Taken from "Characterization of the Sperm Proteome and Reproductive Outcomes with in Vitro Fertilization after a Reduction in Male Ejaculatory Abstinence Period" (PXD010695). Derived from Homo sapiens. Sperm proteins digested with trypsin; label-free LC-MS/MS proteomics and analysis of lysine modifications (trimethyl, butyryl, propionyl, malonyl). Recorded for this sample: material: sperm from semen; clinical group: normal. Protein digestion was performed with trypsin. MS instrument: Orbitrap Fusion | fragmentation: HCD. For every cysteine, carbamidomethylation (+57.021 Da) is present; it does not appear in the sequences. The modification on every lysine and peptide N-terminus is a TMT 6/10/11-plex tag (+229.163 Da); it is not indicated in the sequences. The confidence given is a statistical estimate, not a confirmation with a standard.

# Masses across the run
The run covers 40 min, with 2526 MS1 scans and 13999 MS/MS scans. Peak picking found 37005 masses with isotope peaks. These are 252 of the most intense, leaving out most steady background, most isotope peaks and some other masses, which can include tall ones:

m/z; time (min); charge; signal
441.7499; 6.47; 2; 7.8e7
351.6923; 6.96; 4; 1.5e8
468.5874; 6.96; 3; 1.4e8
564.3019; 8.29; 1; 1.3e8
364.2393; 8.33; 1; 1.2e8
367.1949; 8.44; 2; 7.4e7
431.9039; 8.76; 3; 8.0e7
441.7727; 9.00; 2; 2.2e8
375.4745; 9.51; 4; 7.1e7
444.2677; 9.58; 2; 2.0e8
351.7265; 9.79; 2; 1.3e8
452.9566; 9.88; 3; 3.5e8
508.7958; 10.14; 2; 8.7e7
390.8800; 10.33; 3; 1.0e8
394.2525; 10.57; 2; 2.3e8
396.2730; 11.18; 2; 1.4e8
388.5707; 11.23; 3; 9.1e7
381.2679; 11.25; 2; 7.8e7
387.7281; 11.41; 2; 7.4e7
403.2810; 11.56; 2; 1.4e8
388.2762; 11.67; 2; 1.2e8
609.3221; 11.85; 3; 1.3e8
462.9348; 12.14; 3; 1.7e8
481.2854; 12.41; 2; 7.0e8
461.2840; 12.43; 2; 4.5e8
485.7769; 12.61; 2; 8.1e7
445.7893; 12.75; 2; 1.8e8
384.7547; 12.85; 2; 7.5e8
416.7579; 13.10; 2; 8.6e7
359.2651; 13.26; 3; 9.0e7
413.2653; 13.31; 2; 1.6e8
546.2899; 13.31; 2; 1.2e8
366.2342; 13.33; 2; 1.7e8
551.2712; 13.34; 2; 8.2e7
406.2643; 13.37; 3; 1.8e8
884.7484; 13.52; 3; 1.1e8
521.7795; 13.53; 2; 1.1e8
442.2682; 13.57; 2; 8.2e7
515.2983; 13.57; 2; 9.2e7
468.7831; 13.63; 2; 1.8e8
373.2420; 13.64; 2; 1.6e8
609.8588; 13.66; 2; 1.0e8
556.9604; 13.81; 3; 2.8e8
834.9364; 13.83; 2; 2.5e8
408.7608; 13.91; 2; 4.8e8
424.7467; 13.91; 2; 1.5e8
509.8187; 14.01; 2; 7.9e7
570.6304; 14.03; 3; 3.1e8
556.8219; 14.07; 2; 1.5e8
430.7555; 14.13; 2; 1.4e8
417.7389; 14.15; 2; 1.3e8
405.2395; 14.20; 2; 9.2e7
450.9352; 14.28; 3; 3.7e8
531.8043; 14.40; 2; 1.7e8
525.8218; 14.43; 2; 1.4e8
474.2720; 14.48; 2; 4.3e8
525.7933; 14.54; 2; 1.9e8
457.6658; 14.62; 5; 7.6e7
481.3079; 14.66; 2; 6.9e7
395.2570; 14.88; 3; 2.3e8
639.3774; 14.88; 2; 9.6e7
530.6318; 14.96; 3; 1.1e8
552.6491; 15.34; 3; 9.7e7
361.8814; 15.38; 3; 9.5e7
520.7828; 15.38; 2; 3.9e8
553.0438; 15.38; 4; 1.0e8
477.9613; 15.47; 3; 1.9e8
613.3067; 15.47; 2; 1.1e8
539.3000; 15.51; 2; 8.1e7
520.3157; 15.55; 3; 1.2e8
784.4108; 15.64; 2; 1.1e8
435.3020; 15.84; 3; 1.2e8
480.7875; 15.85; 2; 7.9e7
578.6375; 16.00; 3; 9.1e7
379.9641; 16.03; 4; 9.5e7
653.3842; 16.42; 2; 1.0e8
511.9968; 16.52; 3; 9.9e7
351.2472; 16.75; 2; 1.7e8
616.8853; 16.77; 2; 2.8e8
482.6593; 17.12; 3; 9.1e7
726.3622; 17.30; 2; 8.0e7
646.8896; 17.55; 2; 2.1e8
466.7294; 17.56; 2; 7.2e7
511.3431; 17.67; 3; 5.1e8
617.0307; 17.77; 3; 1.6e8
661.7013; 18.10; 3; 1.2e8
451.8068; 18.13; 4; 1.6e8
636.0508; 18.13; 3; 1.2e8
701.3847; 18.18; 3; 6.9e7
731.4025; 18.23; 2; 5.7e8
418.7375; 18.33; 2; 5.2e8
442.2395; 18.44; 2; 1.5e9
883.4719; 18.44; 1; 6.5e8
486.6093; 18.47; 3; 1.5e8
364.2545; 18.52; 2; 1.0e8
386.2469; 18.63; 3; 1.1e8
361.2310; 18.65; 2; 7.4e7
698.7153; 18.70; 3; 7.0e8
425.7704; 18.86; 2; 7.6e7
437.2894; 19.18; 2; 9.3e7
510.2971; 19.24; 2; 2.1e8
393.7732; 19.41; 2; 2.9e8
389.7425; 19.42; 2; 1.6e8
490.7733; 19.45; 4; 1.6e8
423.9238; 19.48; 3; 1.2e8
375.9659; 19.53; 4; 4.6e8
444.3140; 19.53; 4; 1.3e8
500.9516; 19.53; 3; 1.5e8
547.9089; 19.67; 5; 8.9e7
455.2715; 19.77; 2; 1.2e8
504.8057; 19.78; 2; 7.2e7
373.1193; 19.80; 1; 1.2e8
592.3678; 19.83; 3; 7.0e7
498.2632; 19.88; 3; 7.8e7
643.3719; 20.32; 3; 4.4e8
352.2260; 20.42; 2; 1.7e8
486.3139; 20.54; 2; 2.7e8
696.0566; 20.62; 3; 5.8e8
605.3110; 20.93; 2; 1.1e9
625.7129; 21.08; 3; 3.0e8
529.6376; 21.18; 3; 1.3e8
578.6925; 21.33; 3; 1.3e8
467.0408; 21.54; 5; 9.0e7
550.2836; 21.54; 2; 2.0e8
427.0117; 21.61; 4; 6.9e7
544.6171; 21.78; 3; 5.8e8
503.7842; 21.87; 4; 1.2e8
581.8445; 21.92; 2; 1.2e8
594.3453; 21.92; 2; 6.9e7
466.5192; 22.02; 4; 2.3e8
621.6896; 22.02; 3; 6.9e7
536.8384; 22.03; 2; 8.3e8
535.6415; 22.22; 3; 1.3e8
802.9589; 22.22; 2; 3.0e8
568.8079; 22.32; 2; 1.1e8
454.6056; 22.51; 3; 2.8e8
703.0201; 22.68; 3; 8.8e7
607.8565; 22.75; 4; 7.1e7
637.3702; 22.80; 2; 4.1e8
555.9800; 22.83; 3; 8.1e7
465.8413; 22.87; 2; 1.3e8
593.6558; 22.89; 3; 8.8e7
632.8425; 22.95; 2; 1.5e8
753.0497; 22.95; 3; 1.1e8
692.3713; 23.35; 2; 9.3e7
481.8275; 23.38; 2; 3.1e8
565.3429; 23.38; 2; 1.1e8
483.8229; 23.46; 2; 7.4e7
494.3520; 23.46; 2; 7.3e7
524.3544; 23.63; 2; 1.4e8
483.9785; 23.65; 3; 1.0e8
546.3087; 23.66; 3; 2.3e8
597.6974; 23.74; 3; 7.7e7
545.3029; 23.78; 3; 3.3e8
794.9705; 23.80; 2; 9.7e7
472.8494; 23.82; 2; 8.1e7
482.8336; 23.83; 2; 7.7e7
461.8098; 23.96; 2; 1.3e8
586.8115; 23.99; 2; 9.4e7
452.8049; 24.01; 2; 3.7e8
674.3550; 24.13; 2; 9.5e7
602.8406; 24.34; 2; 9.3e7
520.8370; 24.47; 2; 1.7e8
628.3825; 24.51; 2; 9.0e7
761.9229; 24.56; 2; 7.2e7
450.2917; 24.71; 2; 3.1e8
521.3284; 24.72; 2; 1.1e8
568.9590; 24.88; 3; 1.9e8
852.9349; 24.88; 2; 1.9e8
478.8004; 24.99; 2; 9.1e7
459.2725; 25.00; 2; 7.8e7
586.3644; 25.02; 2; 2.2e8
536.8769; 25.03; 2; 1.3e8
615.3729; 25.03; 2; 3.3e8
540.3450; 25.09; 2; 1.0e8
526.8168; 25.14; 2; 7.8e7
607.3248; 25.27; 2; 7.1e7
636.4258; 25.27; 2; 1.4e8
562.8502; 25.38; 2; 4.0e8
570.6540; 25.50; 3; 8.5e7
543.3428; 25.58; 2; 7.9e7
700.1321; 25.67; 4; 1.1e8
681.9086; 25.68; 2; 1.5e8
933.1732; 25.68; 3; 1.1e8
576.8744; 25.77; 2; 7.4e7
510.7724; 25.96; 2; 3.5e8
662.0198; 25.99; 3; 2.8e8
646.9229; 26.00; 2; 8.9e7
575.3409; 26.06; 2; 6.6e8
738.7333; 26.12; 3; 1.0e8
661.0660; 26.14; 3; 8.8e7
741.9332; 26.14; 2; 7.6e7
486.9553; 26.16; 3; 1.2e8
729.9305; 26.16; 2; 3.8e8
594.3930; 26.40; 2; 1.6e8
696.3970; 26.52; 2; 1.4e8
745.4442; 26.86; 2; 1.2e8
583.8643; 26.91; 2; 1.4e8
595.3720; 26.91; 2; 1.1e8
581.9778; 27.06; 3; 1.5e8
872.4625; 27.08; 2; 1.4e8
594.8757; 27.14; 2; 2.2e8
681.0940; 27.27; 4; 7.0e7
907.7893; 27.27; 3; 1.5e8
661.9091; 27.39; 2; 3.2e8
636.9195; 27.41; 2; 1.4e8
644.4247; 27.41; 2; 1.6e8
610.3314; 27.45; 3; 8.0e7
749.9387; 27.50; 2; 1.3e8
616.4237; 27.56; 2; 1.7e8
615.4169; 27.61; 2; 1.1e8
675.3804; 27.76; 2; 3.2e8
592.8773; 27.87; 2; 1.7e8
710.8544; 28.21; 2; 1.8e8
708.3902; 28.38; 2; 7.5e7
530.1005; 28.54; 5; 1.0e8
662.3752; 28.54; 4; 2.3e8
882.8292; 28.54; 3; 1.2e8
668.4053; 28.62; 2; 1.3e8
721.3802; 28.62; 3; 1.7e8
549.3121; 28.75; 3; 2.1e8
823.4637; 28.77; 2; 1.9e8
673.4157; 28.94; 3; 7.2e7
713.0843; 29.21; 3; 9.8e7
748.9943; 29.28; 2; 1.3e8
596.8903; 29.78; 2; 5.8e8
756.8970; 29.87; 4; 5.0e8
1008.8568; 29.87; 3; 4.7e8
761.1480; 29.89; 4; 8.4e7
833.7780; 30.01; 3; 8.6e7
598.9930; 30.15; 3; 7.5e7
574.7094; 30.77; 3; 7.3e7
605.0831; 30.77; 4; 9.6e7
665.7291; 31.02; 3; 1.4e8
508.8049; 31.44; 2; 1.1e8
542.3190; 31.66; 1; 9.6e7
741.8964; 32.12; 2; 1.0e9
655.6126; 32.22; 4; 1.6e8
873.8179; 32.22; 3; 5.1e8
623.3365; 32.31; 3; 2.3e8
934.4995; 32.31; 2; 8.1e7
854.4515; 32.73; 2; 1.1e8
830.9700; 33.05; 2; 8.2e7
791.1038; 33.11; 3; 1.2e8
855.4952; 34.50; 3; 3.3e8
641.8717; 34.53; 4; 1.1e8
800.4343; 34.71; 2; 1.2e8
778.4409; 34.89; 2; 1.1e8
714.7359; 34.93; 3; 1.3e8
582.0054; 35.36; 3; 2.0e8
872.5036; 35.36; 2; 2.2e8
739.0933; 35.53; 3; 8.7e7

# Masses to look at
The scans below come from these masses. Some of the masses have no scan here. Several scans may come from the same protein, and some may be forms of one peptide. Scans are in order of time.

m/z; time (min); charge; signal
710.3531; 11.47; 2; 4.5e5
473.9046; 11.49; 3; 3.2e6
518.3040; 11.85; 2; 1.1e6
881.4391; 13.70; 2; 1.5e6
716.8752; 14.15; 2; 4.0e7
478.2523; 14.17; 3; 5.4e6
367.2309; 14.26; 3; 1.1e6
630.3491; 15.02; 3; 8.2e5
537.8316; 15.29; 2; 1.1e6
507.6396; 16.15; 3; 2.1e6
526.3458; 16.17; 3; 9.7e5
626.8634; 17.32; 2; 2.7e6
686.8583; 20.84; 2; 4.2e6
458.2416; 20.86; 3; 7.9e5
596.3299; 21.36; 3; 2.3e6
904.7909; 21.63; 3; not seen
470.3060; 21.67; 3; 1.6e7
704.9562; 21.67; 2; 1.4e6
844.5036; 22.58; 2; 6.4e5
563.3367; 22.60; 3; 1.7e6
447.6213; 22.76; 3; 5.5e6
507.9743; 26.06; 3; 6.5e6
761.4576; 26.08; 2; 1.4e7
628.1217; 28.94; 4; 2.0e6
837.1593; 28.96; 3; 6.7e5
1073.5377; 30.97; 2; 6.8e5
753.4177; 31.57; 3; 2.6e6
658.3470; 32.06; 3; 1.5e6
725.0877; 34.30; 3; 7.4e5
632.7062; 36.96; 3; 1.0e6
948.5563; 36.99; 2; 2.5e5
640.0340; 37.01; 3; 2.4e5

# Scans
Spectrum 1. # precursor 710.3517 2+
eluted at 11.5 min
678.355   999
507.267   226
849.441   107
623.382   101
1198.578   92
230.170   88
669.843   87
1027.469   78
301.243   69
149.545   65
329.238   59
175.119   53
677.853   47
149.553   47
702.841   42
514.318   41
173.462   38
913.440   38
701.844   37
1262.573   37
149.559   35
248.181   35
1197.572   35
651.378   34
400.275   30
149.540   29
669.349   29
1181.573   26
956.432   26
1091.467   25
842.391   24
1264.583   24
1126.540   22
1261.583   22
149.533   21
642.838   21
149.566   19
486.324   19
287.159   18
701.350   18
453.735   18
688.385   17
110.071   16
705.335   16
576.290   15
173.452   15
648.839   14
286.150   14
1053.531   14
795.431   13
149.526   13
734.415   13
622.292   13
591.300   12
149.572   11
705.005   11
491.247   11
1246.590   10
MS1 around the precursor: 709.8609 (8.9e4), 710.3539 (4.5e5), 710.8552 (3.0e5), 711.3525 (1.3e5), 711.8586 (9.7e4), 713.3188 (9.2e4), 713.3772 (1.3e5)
Peak labels: 175.119 is y1; 507.267 is y4; 622.292 is y5; 1091.467 is y9; 329.238 is b1; 400.275 is b2; 514.318 is b3; 651.378 is b4; 913.440 is b6; 286.150 is y2-NH3; 705.335 is y6-CH4SO; 842.391 is y7-CH4SO; 956.432 is y8-CH4SO; 1027.469 is y9-CH4SO; 734.415 is b5-CH4SO; 849.441 is b6-CH4SO; 1053.531 is b8-CH4SO; 301.243 is a1; 486.324 is a3; 623.382 is a4; 678.355 is parent-CH4SO^2; 701.350 is parent-H2O^2; 701.844 is parent-NH3^2; 110.071 is imm. H; 230.170 is intact tag
Shortlist:
1. VANHM(ox)DGFQR	99%
From: Phosphatidylinositol-3-phosphatase SAC1 (SACM1L, Q9NTJ5)

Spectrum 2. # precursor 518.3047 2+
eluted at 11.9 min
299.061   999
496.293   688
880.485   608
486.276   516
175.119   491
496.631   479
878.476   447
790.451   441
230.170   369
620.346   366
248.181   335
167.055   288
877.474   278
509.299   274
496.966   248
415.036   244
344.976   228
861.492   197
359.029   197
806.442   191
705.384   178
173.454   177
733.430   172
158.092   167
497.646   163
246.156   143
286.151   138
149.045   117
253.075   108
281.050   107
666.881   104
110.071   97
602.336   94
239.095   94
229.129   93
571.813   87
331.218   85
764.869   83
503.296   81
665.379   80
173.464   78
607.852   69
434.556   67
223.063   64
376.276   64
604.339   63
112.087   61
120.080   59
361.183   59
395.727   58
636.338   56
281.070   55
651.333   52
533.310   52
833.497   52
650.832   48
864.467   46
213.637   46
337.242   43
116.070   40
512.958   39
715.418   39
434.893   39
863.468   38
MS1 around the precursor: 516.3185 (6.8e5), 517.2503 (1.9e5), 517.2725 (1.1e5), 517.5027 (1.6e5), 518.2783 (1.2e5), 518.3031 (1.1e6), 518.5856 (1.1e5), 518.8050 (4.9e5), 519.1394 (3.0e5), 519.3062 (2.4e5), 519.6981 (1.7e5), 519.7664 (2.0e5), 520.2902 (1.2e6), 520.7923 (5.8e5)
Peak labels: 175.119 is y1; 246.156 is y2; 503.296 is y5; 604.339 is y6; 705.384 is y7; 331.218 is b1; 533.310 is b3; 620.346 is b4; 733.430 is b5; 790.451 is b6; 861.492 is b7; 158.092 is y1-NH3; 229.129 is y2-NH3; 286.151 is y3-NH3; 602.336 is b4-H2O; 715.418 is b5-H2O; 833.497 is a7; 509.299 is parent-H2O^2; 112.087 is imm. R-NH3; 230.170 is intact tag
Shortlist:
1. TTTSLGAR	99%
From: Cilia- and flagella-associated protein 46 (CFAP46, Q8IYW2)

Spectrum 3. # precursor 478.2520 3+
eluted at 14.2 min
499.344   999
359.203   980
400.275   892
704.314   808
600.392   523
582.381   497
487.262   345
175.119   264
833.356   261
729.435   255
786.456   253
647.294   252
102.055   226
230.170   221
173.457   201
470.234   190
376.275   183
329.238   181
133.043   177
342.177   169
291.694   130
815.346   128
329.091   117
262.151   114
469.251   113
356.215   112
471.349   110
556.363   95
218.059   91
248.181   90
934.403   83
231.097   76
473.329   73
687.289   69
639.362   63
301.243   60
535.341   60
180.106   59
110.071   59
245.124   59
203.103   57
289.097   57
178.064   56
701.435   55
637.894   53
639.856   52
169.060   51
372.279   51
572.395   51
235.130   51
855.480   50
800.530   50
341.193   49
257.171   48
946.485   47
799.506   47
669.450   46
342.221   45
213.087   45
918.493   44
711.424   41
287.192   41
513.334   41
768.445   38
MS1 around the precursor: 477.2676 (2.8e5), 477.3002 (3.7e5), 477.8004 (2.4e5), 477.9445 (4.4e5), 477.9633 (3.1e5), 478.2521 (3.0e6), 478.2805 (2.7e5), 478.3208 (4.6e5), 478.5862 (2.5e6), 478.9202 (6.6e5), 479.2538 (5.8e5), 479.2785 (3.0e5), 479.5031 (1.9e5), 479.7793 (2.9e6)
Peak labels: 175.119 is y1; 262.151 is y2; 359.203 is y3; 180.106 is y3^2; 487.262 is y4; 647.294 is y5; 704.314 is y6; 833.356 is y7; 934.403 is y8; 329.238 is b1; 400.275 is b2; 499.344 is b3; 600.392 is b4; 729.435 is b5; 786.456 is b6; 946.485 is b7; 245.124 is y2-NH3; 341.193 is y3-H2O; 342.177 is y3-NH3; 469.251 is y4-H2O; 470.234 is y4-NH3; 235.130 is y4-H2O^2; 687.289 is y6-NH3; 815.346 is y7-H2O; 582.381 is b4-H2O; 711.424 is b5-H2O; 768.445 is b6-H2O; 301.243 is a1; 372.279 is a2; 471.349 is a3; 572.395 is a4; 701.435 is a5; 918.493 is a7; 203.103 is internal TE-CO; 213.087 is internal TE-H2O; 218.059 is internal GC; 231.097 is internal TE; 289.097 is internal CQ; 102.055 is imm. E; 133.043 is imm. C(cam); 230.170 is intact tag
Shortlist:
1. VAVTEGCQPSR	99%
From: Filamin-B (FLNB, O75369)

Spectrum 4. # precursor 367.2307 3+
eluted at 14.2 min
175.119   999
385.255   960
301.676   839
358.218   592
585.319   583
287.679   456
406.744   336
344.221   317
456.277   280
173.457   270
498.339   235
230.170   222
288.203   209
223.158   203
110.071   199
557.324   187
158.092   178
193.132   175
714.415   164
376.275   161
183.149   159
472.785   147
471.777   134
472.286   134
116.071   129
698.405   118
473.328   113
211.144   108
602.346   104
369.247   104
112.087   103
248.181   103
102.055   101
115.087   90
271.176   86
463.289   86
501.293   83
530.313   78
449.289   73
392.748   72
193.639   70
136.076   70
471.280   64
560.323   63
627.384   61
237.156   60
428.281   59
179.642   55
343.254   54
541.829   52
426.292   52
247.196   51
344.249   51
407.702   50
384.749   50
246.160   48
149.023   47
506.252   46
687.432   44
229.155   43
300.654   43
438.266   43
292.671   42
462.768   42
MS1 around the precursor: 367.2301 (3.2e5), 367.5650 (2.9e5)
Peak labels: 175.119 is y1; 288.203 is y2; 385.255 is y3; 193.132 is y3^2; 498.339 is y4; 627.384 is y5; 714.415 is y6; 193.639 is b1^2; 237.156 is b2^2; 602.346 is b3; 301.676 is b3^2; 358.218 is b4^2; 406.744 is b5^2; 463.289 is b6^2; 158.092 is y1-NH3; 271.176 is y2-NH3; 456.277 is b2-NH3; 585.319 is b3-NH3; 292.671 is b3-H2O^2; 698.405 is b4-NH3; 183.149 is internal LP-CO; 211.144 is internal LP; 102.055 is imm. E; 112.087 is imm. R-NH3; 230.170 is intact tag
Shortlist:
1. RSELPLR	95%
2. RSELPIR	5%
Leucine and isoleucine cannot be told apart here.
From: Exopolyphosphatase PRUNE1 (PRUNE1, Q86TP1) (or a close relative)

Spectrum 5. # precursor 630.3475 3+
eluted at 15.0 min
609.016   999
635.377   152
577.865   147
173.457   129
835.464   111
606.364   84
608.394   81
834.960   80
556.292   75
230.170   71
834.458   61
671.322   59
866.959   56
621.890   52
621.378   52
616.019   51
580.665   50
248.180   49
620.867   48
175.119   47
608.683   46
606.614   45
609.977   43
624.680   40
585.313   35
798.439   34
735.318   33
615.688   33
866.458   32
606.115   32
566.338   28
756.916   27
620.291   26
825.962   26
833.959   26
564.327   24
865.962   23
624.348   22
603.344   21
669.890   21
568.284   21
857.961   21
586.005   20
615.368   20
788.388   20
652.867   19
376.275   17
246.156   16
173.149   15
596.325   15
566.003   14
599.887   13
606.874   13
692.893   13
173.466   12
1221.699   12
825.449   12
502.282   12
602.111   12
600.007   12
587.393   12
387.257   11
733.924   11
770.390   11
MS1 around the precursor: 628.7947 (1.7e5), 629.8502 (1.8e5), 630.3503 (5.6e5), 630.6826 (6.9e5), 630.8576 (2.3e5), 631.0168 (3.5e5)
Peak labels: 175.119 is y1; 585.313 is y5; 577.865 is y8^2; 635.377 is y9^2; 692.893 is y10^2; 756.916 is y11^2; 620.291 is b3; 735.318 is b4; 596.325 is b6^2; 652.867 is b7^2; 857.961 is b11^2; 568.284 is y5-NH3; 556.292 is b3-CH4SO; 671.322 is b4-CH4SO; 770.390 is b5-CH4SO; 609.016 is parent-CH4SO^3; 624.348 is parent-H2O^3; 230.170 is intact tag; 624.680 is parent-H2O^3 iso1
Shortlist:
1. M(ox)QN(deam)DVKLPQGQR	98%
From: Mitochondrial dicarboxylate carrier (SLC25A10, Q9UBX3)

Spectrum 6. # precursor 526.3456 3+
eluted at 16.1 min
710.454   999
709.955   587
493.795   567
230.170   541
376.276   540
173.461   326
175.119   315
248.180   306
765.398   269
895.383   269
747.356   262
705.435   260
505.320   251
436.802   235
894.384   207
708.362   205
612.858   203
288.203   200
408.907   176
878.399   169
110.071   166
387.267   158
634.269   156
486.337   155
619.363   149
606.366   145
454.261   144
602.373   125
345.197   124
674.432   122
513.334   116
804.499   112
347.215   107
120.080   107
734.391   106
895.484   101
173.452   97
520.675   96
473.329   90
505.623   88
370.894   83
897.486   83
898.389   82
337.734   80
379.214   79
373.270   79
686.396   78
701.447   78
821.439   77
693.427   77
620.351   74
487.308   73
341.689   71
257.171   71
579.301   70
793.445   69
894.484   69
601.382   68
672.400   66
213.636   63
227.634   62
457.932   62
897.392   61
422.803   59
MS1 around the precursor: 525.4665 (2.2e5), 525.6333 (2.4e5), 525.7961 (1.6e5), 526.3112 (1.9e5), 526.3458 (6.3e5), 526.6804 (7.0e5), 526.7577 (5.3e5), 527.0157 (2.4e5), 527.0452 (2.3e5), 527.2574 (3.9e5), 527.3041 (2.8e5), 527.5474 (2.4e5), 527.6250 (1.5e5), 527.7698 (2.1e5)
Peak labels: 376.276 is y1; 505.320 is y2; 606.366 is y3; 705.435 is y4; 804.499 is y5; 337.734 is b2^2; 387.267 is b3^2; 436.802 is b4^2; 486.337 is b5^2; 601.382 is b7^2; 487.308 is y2-H2O; 520.675 is parent-NH3^3; 230.170 is intact tag
Shortlist:
1. SKVVVTEK	99%
From: Nucleosome assembly protein 1-like 4 (NAP1L4, Q99733)

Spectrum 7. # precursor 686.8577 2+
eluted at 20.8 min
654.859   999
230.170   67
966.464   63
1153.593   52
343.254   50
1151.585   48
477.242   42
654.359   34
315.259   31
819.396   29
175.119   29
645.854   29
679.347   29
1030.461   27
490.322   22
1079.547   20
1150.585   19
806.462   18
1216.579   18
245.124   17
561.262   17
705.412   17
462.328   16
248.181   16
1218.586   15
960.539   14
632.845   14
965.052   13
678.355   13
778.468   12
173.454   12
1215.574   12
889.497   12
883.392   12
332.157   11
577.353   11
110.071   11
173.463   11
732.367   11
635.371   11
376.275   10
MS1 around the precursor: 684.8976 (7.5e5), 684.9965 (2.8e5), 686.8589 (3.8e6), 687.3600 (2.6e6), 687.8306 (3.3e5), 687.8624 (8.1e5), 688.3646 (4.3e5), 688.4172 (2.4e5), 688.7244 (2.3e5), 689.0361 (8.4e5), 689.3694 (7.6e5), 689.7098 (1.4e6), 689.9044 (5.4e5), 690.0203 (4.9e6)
Peak labels: 175.119 is y1; 883.392 is y9; 1030.461 is y10; 343.254 is b1; 490.322 is b2; 577.353 is b3; 705.412 is b5; 806.462 is b6; 245.124 is y2-NH3; 332.157 is y3-NH3; 732.367 is y8-CH4SO; 819.396 is y9-CH4SO; 966.464 is y10-CH4SO; 889.497 is b7-CH4SO; 960.539 is b8-CH4SO; 315.259 is a1; 462.328 is a2; 778.468 is a6; 654.859 is parent-CH4SO^2; 230.170 is intact tag
Shortlist:
1. LFSGATM(ox)ASSR	90%
From: Mitochondrial dicarboxylate carrier (SLC25A10, Q9UBX3)

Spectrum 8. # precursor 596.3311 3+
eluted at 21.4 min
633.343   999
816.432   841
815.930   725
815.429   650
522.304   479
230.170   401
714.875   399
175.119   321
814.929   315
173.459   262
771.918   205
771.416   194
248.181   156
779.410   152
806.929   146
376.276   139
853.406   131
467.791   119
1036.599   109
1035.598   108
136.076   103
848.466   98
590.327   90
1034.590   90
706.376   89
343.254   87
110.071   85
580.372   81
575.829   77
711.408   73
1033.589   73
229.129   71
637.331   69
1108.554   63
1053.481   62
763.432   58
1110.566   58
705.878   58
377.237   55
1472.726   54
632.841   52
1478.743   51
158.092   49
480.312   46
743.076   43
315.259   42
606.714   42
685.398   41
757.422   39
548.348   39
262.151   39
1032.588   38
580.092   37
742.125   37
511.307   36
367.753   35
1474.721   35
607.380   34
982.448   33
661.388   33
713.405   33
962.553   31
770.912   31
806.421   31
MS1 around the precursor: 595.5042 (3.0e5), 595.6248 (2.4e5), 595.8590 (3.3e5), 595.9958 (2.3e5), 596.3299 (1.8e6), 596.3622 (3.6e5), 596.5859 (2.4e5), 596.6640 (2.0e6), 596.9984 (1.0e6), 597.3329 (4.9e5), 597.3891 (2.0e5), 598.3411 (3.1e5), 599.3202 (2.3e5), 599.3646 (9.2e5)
Peak labels: 175.119 is y1; 522.304 is y4; 637.331 is y5; 853.406 is y7; 982.448 is y8; 1053.481 is y9; 705.878 is y10^2; 377.237 is b1; 367.753 is b2^2; 467.791 is b4^2; 511.307 is b5^2; 575.829 is b6^2; 633.343 is b7^2; 714.875 is b8^2; 771.416 is b9^2; 806.929 is b10^2; 158.092 is y1-NH3; 229.129 is y2-NH3; 590.327 is parent-H2O^3; 136.076 is imm. Y; 230.170 is intact tag; 706.376 is y10^2 iso1; 771.918 is b9^2 iso1
Shortlist:
1. FKAESEDYLAR	99%
From: Cilia- and flagella-associated protein 46 (CFAP46, Q8IYW2)

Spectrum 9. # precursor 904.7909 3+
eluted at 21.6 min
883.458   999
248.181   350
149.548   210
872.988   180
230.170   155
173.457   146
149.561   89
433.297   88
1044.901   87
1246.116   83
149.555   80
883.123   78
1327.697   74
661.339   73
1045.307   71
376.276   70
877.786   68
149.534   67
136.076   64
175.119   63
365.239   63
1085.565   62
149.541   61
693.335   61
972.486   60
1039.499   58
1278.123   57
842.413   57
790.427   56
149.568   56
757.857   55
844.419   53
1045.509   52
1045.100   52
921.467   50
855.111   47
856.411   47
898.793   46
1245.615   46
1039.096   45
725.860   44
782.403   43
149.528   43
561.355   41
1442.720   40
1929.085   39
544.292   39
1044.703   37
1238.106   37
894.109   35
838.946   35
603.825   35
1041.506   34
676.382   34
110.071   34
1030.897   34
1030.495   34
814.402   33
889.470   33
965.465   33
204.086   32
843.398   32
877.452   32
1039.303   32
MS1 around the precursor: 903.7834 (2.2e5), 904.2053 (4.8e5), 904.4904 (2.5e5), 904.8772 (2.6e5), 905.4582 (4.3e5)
Peak labels: 175.119 is y1; 844.419 is y7; 972.486 is y8; 1085.565 is y9; 1327.697 is y11; 1442.720 is y12; 693.335 is b7^2; 757.857 is b8^2; 814.402 is b9^2; 365.239 is a1; 883.458 is parent-CH4SO^3; 898.793 is parent-H2O^3; 136.076 is imm. Y; 230.170 is intact tag
Shortlist:
1. YM(ox)EEKDDEILQQNNELAR	90%
From: Coiled-coil domain-containing protein 42 (CCDC42, Q96M95)

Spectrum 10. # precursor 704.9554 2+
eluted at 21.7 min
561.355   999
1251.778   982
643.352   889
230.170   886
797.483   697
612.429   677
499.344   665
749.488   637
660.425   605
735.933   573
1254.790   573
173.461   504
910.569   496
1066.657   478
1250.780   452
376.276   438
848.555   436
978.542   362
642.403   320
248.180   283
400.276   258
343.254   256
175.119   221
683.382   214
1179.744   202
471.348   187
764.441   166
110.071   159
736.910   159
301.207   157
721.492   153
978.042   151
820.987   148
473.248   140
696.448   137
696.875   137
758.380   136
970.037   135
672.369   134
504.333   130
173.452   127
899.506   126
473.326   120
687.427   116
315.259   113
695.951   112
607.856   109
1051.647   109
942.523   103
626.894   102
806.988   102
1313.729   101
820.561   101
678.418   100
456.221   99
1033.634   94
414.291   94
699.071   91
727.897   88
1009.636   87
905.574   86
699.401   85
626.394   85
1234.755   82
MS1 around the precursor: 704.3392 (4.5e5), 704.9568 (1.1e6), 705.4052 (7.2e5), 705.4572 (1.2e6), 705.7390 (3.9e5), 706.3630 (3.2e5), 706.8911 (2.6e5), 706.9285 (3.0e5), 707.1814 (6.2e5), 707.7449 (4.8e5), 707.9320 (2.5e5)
Peak labels: 376.276 is y1; 504.333 is y2; 561.355 is y3; 660.425 is y4; 797.483 is y5; 910.569 is y6; 1009.636 is y7; 1066.657 is y8; 343.254 is b1; 400.276 is b2; 499.344 is b3; 612.429 is b4; 749.488 is b5; 848.555 is b6; 905.574 is b7; 1033.634 is b8; 315.259 is a1; 471.348 is a3; 721.492 is a5; 820.561 is a6; 695.951 is parent-H2O^2; 696.448 is parent-NH3^2; 110.071 is imm. H; 230.170 is intact tag
Shortlist:
1. LGVLHVGQK	99%
From: Phosphatidylinositol-3-phosphatase SAC1 (SACM1L, Q9NTJ5)

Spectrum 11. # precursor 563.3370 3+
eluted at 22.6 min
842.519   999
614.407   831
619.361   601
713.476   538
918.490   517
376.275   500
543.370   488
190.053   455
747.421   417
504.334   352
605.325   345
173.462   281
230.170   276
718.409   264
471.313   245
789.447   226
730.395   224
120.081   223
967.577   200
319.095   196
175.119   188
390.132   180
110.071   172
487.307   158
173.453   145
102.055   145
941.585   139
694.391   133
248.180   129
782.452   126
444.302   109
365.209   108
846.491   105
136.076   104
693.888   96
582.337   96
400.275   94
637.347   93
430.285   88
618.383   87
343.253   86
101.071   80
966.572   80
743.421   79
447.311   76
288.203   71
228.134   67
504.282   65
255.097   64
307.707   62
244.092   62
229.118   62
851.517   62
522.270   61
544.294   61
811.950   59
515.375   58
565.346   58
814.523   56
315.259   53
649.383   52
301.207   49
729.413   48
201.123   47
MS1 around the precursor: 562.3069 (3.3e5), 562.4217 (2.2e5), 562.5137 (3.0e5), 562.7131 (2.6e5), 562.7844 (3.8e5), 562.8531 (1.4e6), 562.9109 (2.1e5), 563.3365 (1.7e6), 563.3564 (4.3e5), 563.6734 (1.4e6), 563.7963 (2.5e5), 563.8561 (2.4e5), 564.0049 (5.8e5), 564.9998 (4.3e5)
Peak labels: 376.275 is y1; 504.334 is y2; 619.361 is y3; 747.421 is y4; 846.491 is y5; 444.302 is b2; 543.370 is b3; 614.407 is b4; 713.476 is b5; 842.519 is b6; 941.585 is b7; 487.307 is y2-NH3; 729.413 is y4-H2O; 730.395 is y4-NH3; 365.209 is y4-H2O^2; 515.375 is a3; 814.523 is a6; 201.123 is internal VE-CO; 228.134 is internal VQ; 229.118 is internal VE; 244.092 is internal QD; 101.071 is imm. Q; 102.055 is imm. E; 230.170 is intact tag
Shortlist:
1. TIVAVEVQDQK	98%
From: Kinesin-like protein KIF1A (KIF1A, Q12756)

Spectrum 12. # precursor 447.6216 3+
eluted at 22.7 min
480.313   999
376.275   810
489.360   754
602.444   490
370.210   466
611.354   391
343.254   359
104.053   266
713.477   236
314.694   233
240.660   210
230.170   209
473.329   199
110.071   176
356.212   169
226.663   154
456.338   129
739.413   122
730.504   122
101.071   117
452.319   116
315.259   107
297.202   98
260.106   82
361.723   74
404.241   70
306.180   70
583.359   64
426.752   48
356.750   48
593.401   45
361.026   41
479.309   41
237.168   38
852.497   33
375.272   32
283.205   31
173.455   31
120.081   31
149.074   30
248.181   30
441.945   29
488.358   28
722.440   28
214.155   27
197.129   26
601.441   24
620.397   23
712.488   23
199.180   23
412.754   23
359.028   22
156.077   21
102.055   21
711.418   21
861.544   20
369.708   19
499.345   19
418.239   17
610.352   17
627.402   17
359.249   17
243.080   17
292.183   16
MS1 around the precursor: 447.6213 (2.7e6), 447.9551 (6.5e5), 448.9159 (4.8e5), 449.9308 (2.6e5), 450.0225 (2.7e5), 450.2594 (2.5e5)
Peak labels: 376.275 is y1; 489.360 is y2; 602.444 is y3; 730.504 is y4; 861.544 is y5; 343.254 is b1; 480.313 is b2; 240.660 is b2^2; 611.354 is b3; 306.180 is b3^2; 739.413 is b4; 370.210 is b4^2; 852.497 is b5; 426.752 is b5^2; 359.249 is y1-NH3; 712.488 is y4-H2O; 713.477 is y4-NH3; 418.239 is b5-NH3^2; 315.259 is a1; 452.319 is a2; 583.359 is a3; 711.418 is a4; 441.945 is parent-NH3^3; 260.106 is internal MQ; 101.071 is imm. Q; 104.053 is imm. M; 110.071 is imm. H; 230.170 is intact tag
Shortlist:
1. IHMQLIK	99%
From: RIIa domain-containing protein 1 (RIIAD1, A6NNX1)

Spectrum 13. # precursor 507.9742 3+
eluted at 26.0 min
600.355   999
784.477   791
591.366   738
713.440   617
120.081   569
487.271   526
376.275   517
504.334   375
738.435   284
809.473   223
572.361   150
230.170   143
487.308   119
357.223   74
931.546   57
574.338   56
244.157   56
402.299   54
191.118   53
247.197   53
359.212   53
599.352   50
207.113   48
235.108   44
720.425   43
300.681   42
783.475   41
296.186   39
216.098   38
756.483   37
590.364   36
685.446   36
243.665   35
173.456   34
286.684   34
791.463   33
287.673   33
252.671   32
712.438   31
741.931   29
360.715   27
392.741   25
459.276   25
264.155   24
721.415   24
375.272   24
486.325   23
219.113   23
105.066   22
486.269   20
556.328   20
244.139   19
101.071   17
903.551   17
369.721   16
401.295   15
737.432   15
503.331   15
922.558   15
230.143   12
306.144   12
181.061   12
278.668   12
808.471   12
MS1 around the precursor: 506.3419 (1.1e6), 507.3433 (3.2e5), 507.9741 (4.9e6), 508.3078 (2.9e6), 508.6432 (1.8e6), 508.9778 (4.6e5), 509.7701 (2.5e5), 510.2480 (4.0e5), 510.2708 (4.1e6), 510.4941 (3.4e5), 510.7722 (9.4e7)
Peak labels: 376.275 is y1; 504.334 is y2; 252.671 is y2^2; 591.366 is y3; 296.186 is y3^2; 738.435 is y4; 369.721 is y4^2; 809.473 is y5; 922.558 is y6; 359.212 is b1; 487.271 is b2; 600.355 is b3; 713.440 is b4; 784.477 is b5; 931.546 is b6; 486.325 is y2-H2O; 487.308 is y2-NH3; 244.157 is y2-NH3^2; 574.338 is y3-NH3; 287.673 is y3-NH3^2; 720.425 is y4-H2O; 721.415 is y4-NH3; 360.715 is y4-H2O^2; 791.463 is y5-H2O; 459.276 is a2; 572.361 is a3; 685.446 is a4; 756.483 is a5; 903.551 is a6; 191.118 is internal AF-CO; 207.113 is internal FS-CO; 216.098 is internal SQ; 219.113 is internal AF; 235.108 is internal FS; 306.144 is internal AFS; 101.071 is imm. Q; 120.081 is imm. F; 230.170 is intact tag
Shortlist:
1. EQILAFSQK	99%
From: Carbonic anhydrase 4 (CA4, P22748)

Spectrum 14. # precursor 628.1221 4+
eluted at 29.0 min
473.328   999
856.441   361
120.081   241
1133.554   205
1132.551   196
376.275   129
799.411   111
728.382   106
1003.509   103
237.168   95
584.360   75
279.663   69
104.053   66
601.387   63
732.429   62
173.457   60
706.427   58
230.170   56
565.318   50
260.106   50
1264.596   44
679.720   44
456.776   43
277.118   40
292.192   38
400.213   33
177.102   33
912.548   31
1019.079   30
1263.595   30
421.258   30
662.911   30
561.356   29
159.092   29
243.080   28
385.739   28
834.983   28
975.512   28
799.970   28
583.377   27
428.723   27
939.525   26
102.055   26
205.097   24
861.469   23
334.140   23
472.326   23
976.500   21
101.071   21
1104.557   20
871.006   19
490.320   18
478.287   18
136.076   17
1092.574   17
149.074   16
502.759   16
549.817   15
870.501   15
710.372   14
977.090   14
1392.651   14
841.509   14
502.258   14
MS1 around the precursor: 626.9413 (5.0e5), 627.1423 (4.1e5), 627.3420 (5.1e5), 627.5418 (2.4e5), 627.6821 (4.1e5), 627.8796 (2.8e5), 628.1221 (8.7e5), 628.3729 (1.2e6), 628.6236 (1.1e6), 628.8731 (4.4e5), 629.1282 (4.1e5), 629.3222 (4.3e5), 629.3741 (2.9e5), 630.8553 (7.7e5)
Peak labels: 376.275 is y1; 473.328 is y2; 237.168 is y2^2; 662.911 is y10^2; 706.427 is y11^2; 834.983 is y13^2; 870.501 is y14^2; 279.663 is b3^2; 385.739 is b5^2; 841.509 is b6; 421.258 is b6^2; 912.548 is b7; 456.776 is b7^2; 549.817 is b8^2; 1019.079 is b17^2; 679.720 is b17^3; 159.092 is imm. W; 230.170 is intact tag; 871.006 is y14^2 iso1
Shortlist:
1. RGDVLAAWSGIRPLVTDPK	90%
From: Glycerol-3-phosphate dehydrogenase, mitochondrial (GPD2, P43304)

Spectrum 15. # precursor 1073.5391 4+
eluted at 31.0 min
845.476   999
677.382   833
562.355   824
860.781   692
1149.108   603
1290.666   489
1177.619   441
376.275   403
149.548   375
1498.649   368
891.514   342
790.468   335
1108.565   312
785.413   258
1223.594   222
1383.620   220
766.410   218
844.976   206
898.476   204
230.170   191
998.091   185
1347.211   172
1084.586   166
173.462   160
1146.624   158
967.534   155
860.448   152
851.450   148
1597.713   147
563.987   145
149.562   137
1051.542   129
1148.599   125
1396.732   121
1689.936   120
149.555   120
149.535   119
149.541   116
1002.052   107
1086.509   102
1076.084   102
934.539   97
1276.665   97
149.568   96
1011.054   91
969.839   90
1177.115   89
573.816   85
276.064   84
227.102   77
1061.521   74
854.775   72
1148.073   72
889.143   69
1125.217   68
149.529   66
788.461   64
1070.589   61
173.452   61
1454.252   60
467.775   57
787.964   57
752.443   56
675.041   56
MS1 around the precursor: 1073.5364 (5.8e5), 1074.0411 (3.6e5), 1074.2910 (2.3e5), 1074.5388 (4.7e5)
Peak labels: 376.275 is y1; 562.355 is y2; 677.382 is y3; 790.468 is y4; 891.514 is y5; 1051.542 is y6; 1108.565 is y7; 1223.594 is y8; 1383.620 is y9; 1498.649 is y10; 1597.713 is y11; 934.539 is b4; 467.775 is b4^2; 1146.624 is b6; 573.816 is b6^2; 752.443 is b7^2; 787.964 is b8^2; 1689.936 is b9; 845.476 is b9^2; 563.987 is b9^3; 967.534 is b11^2; 1011.054 is b12^2; 1084.586 is b13^2; 1149.108 is b14^2; 766.410 is b14^3; 1177.619 is b15^2; 785.413 is b15^3; 1290.666 is b17^2; 860.781 is b17^3; 1347.211 is b18^2; 898.476 is b18^3; 1396.732 is b19^2; 1454.252 is b20^2; 969.839 is b20^3; 1061.521 is b22^3; 1002.052 is b12-H2O^2; 227.102 is internal EP; 276.064 is internal DC; 230.170 is intact tag; 788.461 is b8^2 iso1
Shortlist:
1. MKSEPDKADPFSFEGPEIVDCDGCTIDWK isolated at M+1	98%
From: Nucleosome assembly protein 1-like 4 (NAP1L4, Q99733)

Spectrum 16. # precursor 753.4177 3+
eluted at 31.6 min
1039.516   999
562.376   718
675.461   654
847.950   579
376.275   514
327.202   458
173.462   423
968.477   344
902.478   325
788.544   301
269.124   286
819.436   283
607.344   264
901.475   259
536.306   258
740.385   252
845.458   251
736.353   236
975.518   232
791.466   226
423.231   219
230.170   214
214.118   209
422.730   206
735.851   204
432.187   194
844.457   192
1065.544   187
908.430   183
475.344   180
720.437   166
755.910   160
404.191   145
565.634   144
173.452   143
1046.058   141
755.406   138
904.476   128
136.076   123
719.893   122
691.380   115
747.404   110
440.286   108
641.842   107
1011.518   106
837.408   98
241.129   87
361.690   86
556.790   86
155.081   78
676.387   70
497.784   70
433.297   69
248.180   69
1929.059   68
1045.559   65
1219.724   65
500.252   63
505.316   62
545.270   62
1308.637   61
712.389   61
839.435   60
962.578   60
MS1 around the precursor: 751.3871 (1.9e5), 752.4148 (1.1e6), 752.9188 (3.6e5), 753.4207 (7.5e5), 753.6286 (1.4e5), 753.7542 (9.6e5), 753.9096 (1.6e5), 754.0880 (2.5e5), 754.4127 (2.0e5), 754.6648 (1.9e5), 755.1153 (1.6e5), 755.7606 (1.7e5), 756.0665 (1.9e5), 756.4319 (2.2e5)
Peak labels: 376.275 is y1; 475.344 is y2; 562.376 is y3; 675.461 is y4; 788.544 is y5; 1219.724 is y9; 740.385 is b4; 968.477 is b6; 1039.516 is b7; 676.387 is b4-CH4SO; 904.476 is b6-CH4SO; 975.518 is b7-CH4SO; 712.389 is a4; 1011.518 is a7; 269.124 is internal PGN; 432.187 is internal PGNY; 545.270 is internal PGNYL; 136.076 is imm. Y; 230.170 is intact tag
Shortlist:
1. VM(ox)YTPMAPGNYLISVK	99%
From: Filamin-B (FLNB, O75369)

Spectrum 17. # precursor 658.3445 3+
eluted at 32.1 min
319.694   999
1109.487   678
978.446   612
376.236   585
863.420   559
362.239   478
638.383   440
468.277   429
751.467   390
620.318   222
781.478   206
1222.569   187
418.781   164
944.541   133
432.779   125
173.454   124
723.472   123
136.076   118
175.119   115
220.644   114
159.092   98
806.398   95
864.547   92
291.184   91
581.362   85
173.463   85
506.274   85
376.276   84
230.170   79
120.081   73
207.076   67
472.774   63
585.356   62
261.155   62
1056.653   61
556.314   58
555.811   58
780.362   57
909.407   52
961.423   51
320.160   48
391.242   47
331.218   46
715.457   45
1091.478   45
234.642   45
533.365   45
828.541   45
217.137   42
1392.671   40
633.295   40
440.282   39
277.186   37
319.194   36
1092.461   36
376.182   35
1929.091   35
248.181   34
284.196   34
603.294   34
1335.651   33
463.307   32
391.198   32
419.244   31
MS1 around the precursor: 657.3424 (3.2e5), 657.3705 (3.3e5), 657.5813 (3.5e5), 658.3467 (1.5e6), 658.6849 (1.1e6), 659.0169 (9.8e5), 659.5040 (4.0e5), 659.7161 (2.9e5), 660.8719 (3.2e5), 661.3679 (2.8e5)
Peak labels: 175.119 is y1; 419.244 is y3; 506.274 is y4; 620.318 is y5; 806.398 is y6; 863.420 is y7; 978.446 is y8; 1109.487 is y9; 1222.569 is y10; 1335.651 is y11; 1392.671 is y12; 331.218 is b1; 468.277 is b2; 234.642 is b2^2; 581.362 is b3; 291.184 is b3^2; 638.383 is b4; 319.694 is b4^2; 751.467 is b5; 376.236 is b5^2; 864.547 is b6; 432.779 is b6^2; 555.811 is b8^2; 603.294 is y5-NH3; 961.423 is y8-NH3; 1091.478 is y9-H2O; 1092.461 is y9-NH3; 440.282 is a2; 723.472 is a5; 284.196 is internal LGL; 159.092 is imm. W; 230.170 is intact tag; 556.314 is b8^2 iso1
Shortlist:
1. THLGLIMDGWNSMIR	90%
From: Phosphatidylinositol-3-phosphatase SAC1 (SACM1L, Q9NTJ5)

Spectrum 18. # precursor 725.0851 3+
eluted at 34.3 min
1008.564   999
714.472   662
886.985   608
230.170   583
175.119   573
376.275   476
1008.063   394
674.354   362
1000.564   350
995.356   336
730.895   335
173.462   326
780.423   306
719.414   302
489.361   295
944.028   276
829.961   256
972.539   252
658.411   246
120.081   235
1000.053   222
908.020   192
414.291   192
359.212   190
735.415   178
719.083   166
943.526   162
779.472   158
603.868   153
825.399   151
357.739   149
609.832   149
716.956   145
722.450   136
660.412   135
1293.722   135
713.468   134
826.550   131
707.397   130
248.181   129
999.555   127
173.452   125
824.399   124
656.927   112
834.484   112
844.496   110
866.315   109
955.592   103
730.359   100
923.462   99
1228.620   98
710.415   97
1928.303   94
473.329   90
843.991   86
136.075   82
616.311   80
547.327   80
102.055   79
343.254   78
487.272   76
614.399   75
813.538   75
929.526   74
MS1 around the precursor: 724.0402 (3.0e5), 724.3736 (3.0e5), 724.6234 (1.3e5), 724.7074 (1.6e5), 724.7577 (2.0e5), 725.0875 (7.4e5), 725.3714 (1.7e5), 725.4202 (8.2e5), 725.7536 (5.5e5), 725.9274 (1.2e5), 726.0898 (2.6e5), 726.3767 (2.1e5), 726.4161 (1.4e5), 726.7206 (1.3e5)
Peak labels: 175.119 is y1; 614.399 is y5; 713.468 is y6; 826.550 is y7; 955.592 is y8; 656.927 is y9^2; 722.450 is y10^2; 779.472 is y11^2; 843.991 is y12^2; 908.020 is y13^2; 359.212 is b1; 487.272 is b2; 616.311 is b3; 730.359 is b4; 609.832 is b6^2; 674.354 is b7^2; 730.895 is b8^2; 780.423 is b9^2; 829.961 is b10^2; 886.985 is b11^2; 943.526 is b12^2; 719.083 is parent-H2O^3; 719.414 is parent-NH3^3; 102.055 is imm. E; 230.170 is intact tag; 844.496 is y12^2 iso1; 944.028 is b12^2 iso1
Shortlist:
1. EQENMKELVVNLLR	99%
From: Coiled-coil domain-containing protein 146 (CCDC146, Q8IYE0)

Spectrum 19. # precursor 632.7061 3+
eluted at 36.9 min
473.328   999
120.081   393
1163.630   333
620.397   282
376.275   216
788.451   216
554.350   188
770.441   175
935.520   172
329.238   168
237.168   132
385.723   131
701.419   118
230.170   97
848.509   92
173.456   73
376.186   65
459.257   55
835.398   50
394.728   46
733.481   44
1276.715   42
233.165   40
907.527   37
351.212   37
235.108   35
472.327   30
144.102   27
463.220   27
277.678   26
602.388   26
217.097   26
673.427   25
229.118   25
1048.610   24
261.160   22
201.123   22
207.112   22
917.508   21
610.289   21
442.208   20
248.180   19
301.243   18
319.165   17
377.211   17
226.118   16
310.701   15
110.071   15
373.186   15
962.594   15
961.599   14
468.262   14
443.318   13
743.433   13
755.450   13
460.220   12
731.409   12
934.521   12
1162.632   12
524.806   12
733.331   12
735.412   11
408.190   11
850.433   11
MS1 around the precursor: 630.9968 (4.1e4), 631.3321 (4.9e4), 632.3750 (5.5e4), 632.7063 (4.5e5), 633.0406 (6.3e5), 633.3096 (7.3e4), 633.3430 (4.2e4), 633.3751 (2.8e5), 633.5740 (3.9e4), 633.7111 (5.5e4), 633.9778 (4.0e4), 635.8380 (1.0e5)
Peak labels: 376.275 is y1; 473.328 is y2; 237.168 is y2^2; 620.397 is y3; 310.701 is y3^2; 733.481 is y4; 848.509 is y5; 961.599 is y6; 329.238 is b1; 554.350 is b3; 701.419 is b4; 788.451 is b5; 935.520 is b6; 1048.610 is b7; 1163.630 is b8; 1276.715 is b9; 602.388 is y3-H2O; 770.441 is b5-H2O; 917.508 is b6-H2O; 301.243 is a1; 673.427 is a4; 907.527 is a6; 201.123 is internal LD-CO; 207.112 is internal FS-CO; 217.097 is internal FS-H2O; 226.118 is internal PQ; 229.118 is internal LD; 233.165 is internal FL-CO; 235.108 is internal FS; 261.160 is internal FL; 373.186 is internal PQF; 376.186 is internal FLD; 460.220 is internal PQFS; 463.220 is internal SFLD; 120.081 is imm. F; 230.170 is intact tag; 962.594 is y6 iso1
Shortlist:
1. VPQFSFLDIFPK	99%
From: E3 ubiquitin-protein ligase RNF213 (RNF213, Q63HN8)

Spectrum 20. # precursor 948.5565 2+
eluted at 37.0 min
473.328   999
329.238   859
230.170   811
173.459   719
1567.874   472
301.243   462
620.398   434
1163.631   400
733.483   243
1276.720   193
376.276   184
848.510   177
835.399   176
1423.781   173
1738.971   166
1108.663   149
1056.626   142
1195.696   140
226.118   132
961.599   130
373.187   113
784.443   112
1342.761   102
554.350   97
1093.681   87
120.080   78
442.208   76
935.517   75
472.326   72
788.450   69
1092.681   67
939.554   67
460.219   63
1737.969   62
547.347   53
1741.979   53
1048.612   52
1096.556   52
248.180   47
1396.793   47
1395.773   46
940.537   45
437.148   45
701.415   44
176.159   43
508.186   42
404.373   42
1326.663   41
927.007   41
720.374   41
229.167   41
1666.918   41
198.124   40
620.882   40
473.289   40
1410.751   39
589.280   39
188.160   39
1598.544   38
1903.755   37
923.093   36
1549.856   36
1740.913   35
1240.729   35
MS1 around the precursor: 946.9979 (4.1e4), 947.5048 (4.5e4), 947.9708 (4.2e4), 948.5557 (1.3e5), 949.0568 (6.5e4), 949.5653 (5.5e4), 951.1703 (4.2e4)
Same neutral mass as scan 19, in a different charge state and at about the same time. Recurring here: scan 19's b8, b9, y1, y2, y3, y4, y5 and y6.
Peak labels: 376.276 is y1; 473.328 is y2; 620.398 is y3; 733.483 is y4; 848.510 is y5; 961.599 is y6; 1108.663 is y7; 1195.696 is y8; 1342.761 is y9; 1567.874 is y11; 784.443 is y11^2; 329.238 is b1; 554.350 is b3; 701.415 is b4; 788.450 is b5; 935.517 is b6; 1048.612 is b7; 1163.631 is b8; 1276.720 is b9; 1423.781 is b10; 1549.856 is y11-H2O; 301.243 is a1; 939.554 is parent-H2O^2; 198.124 is internal PQ-CO; 226.118 is internal PQ; 373.187 is internal PQF; 460.219 is internal PQFS; 720.374 is internal PQFSFL; 120.080 is imm. F; 230.170 is intact tag
Shortlist:
1. VPQFSFLDIFPK	99%
From: E3 ubiquitin-protein ligase RNF213 (RNF213, Q63HN8)

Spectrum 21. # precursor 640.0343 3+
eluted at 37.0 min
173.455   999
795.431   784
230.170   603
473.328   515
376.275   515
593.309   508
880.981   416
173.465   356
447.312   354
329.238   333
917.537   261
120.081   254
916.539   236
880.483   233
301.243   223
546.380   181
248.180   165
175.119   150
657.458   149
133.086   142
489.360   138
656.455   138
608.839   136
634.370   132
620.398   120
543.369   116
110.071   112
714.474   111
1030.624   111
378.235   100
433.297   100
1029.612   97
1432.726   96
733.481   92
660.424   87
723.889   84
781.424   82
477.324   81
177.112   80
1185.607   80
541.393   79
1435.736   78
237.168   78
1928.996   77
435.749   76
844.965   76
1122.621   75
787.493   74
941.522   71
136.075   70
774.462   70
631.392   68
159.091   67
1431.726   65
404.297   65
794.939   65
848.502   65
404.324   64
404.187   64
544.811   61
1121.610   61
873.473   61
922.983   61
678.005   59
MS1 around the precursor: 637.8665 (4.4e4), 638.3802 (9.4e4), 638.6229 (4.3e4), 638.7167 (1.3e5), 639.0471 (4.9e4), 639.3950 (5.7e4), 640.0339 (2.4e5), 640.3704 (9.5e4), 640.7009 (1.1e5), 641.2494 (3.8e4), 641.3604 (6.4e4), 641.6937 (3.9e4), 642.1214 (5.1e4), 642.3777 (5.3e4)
Relative to scan 20, this peptide measures about 21.98 Da heavier. Shared peaks include scan 20's b1, y1, y2, y3 and y4. Shifted by that mass, divided by the ion's charge: scan 20's b8 to 1185.607, y11^2 to 795.431.
Peak labels: 376.275 is y1; 473.328 is y2; 237.168 is y2^2; 620.398 is y3; 733.481 is y4; 435.749 is y5^2; 795.431 is y11^2; 329.238 is b1; 1185.607 is b8; 301.243 is a1; 120.081 is imm. F; 230.170 is intact tag
Shortlist:
1. VPQFSFLDIFPK with a sodium ion in place of a proton (+21.982 Da) (unlocalised)	90%
From: E3 ubiquitin-protein ligase RNF213 (RNF213, Q63HN8)

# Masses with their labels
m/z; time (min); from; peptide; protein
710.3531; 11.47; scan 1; VANHM(ox)DGFQR; SACM1L
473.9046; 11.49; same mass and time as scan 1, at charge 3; VANHM(ox)DGFQR; SACM1L
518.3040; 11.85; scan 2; TTTSLGAR; CFAP46
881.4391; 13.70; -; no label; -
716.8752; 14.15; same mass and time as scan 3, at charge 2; VAVTEGCQPSR; FLNB
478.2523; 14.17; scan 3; VAVTEGCQPSR; FLNB
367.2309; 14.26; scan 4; RSELPLR; PRUNE1 (or a close relative)
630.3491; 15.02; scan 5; M(ox)QN(deam)DVKLPQGQR; SLC25A10
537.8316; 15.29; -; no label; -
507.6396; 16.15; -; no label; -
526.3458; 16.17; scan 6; SKVVVTEK; NAP1L4
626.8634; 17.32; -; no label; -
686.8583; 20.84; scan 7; LFSGATM(ox)ASSR; SLC25A10
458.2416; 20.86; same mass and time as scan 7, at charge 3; LFSGATM(ox)ASSR; SLC25A10
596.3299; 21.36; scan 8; FKAESEDYLAR; CFAP46
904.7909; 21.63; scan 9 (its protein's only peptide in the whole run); YM(ox)EEKDDEILQQNNELAR; CCDC42 (rests on one peptide)
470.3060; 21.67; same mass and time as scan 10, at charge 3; LGVLHVGQK; SACM1L
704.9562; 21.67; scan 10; LGVLHVGQK; SACM1L
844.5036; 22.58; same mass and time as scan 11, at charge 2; TIVAVEVQDQK; KIF1A
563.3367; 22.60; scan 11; TIVAVEVQDQK; KIF1A
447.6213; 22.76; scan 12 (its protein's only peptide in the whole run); IHMQLIK; RIIAD1 (rests on one peptide)
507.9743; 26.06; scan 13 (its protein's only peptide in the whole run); EQILAFSQK; CA4 (rests on one peptide)
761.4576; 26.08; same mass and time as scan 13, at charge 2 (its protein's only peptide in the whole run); EQILAFSQK; CA4 (rests on one peptide)
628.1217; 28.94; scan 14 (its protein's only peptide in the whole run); RGDVLAAWSGIRPLVTDPK; GPD2 (rests on one peptide)
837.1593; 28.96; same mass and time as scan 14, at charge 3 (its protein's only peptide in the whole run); RGDVLAAWSGIRPLVTDPK; GPD2 (rests on one peptide)
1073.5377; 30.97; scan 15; MKSEPDKADPFSFEGPEIVDCDGCTIDWK isolated at M+1; NAP1L4
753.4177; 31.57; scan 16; VM(ox)YTPMAPGNYLISVK; FLNB
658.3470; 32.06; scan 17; THLGLIMDGWNSMIR; SACM1L
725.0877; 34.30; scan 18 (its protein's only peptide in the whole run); EQENMKELVVNLLR; CCDC146 (rests on one peptide)
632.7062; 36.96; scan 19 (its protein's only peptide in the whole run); VPQFSFLDIFPK; RNF213 (rests on one peptide)
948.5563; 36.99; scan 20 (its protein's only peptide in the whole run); VPQFSFLDIFPK; RNF213 (rests on one peptide)
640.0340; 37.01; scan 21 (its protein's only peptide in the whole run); VPQFSFLDIFPK plus a sodium ion in place of a proton (+21.982 Da), site not determined; RNF213 (rests on one peptide)

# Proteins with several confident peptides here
- Scans 1, 10 and 17: 3 peptides of Phosphatidylinositol-3-phosphatase SAC1 (SACM1L, Q9NTJ5). These scans cover residues 281-290, 415-423 and 466-480 of its 587 residues.
- Scans 2 and 8: 2 peptides of Cilia- and flagella-associated protein 46 (CFAP46, Q8IYW2). These scans cover residues 1172-1182 and 2129-2136 of its 2715 residues.
- Scans 3 and 16: 2 peptides of Filamin-B (FLNB, O75369). These scans cover residues 1320-1330 and 2440-2455 of its 2602 residues.
- Scans 5 and 7: 2 peptides of Mitochondrial dicarboxylate carrier (SLC25A10, Q9UBX3). These scans cover residues 127-138 and 160-170 of its 287 residues.
- Scans 6 and 15: 2 peptides of Nucleosome assembly protein 1-like 4 (NAP1L4, Q99733). These scans cover residues 139-146 and 227-255 of its 375 residues.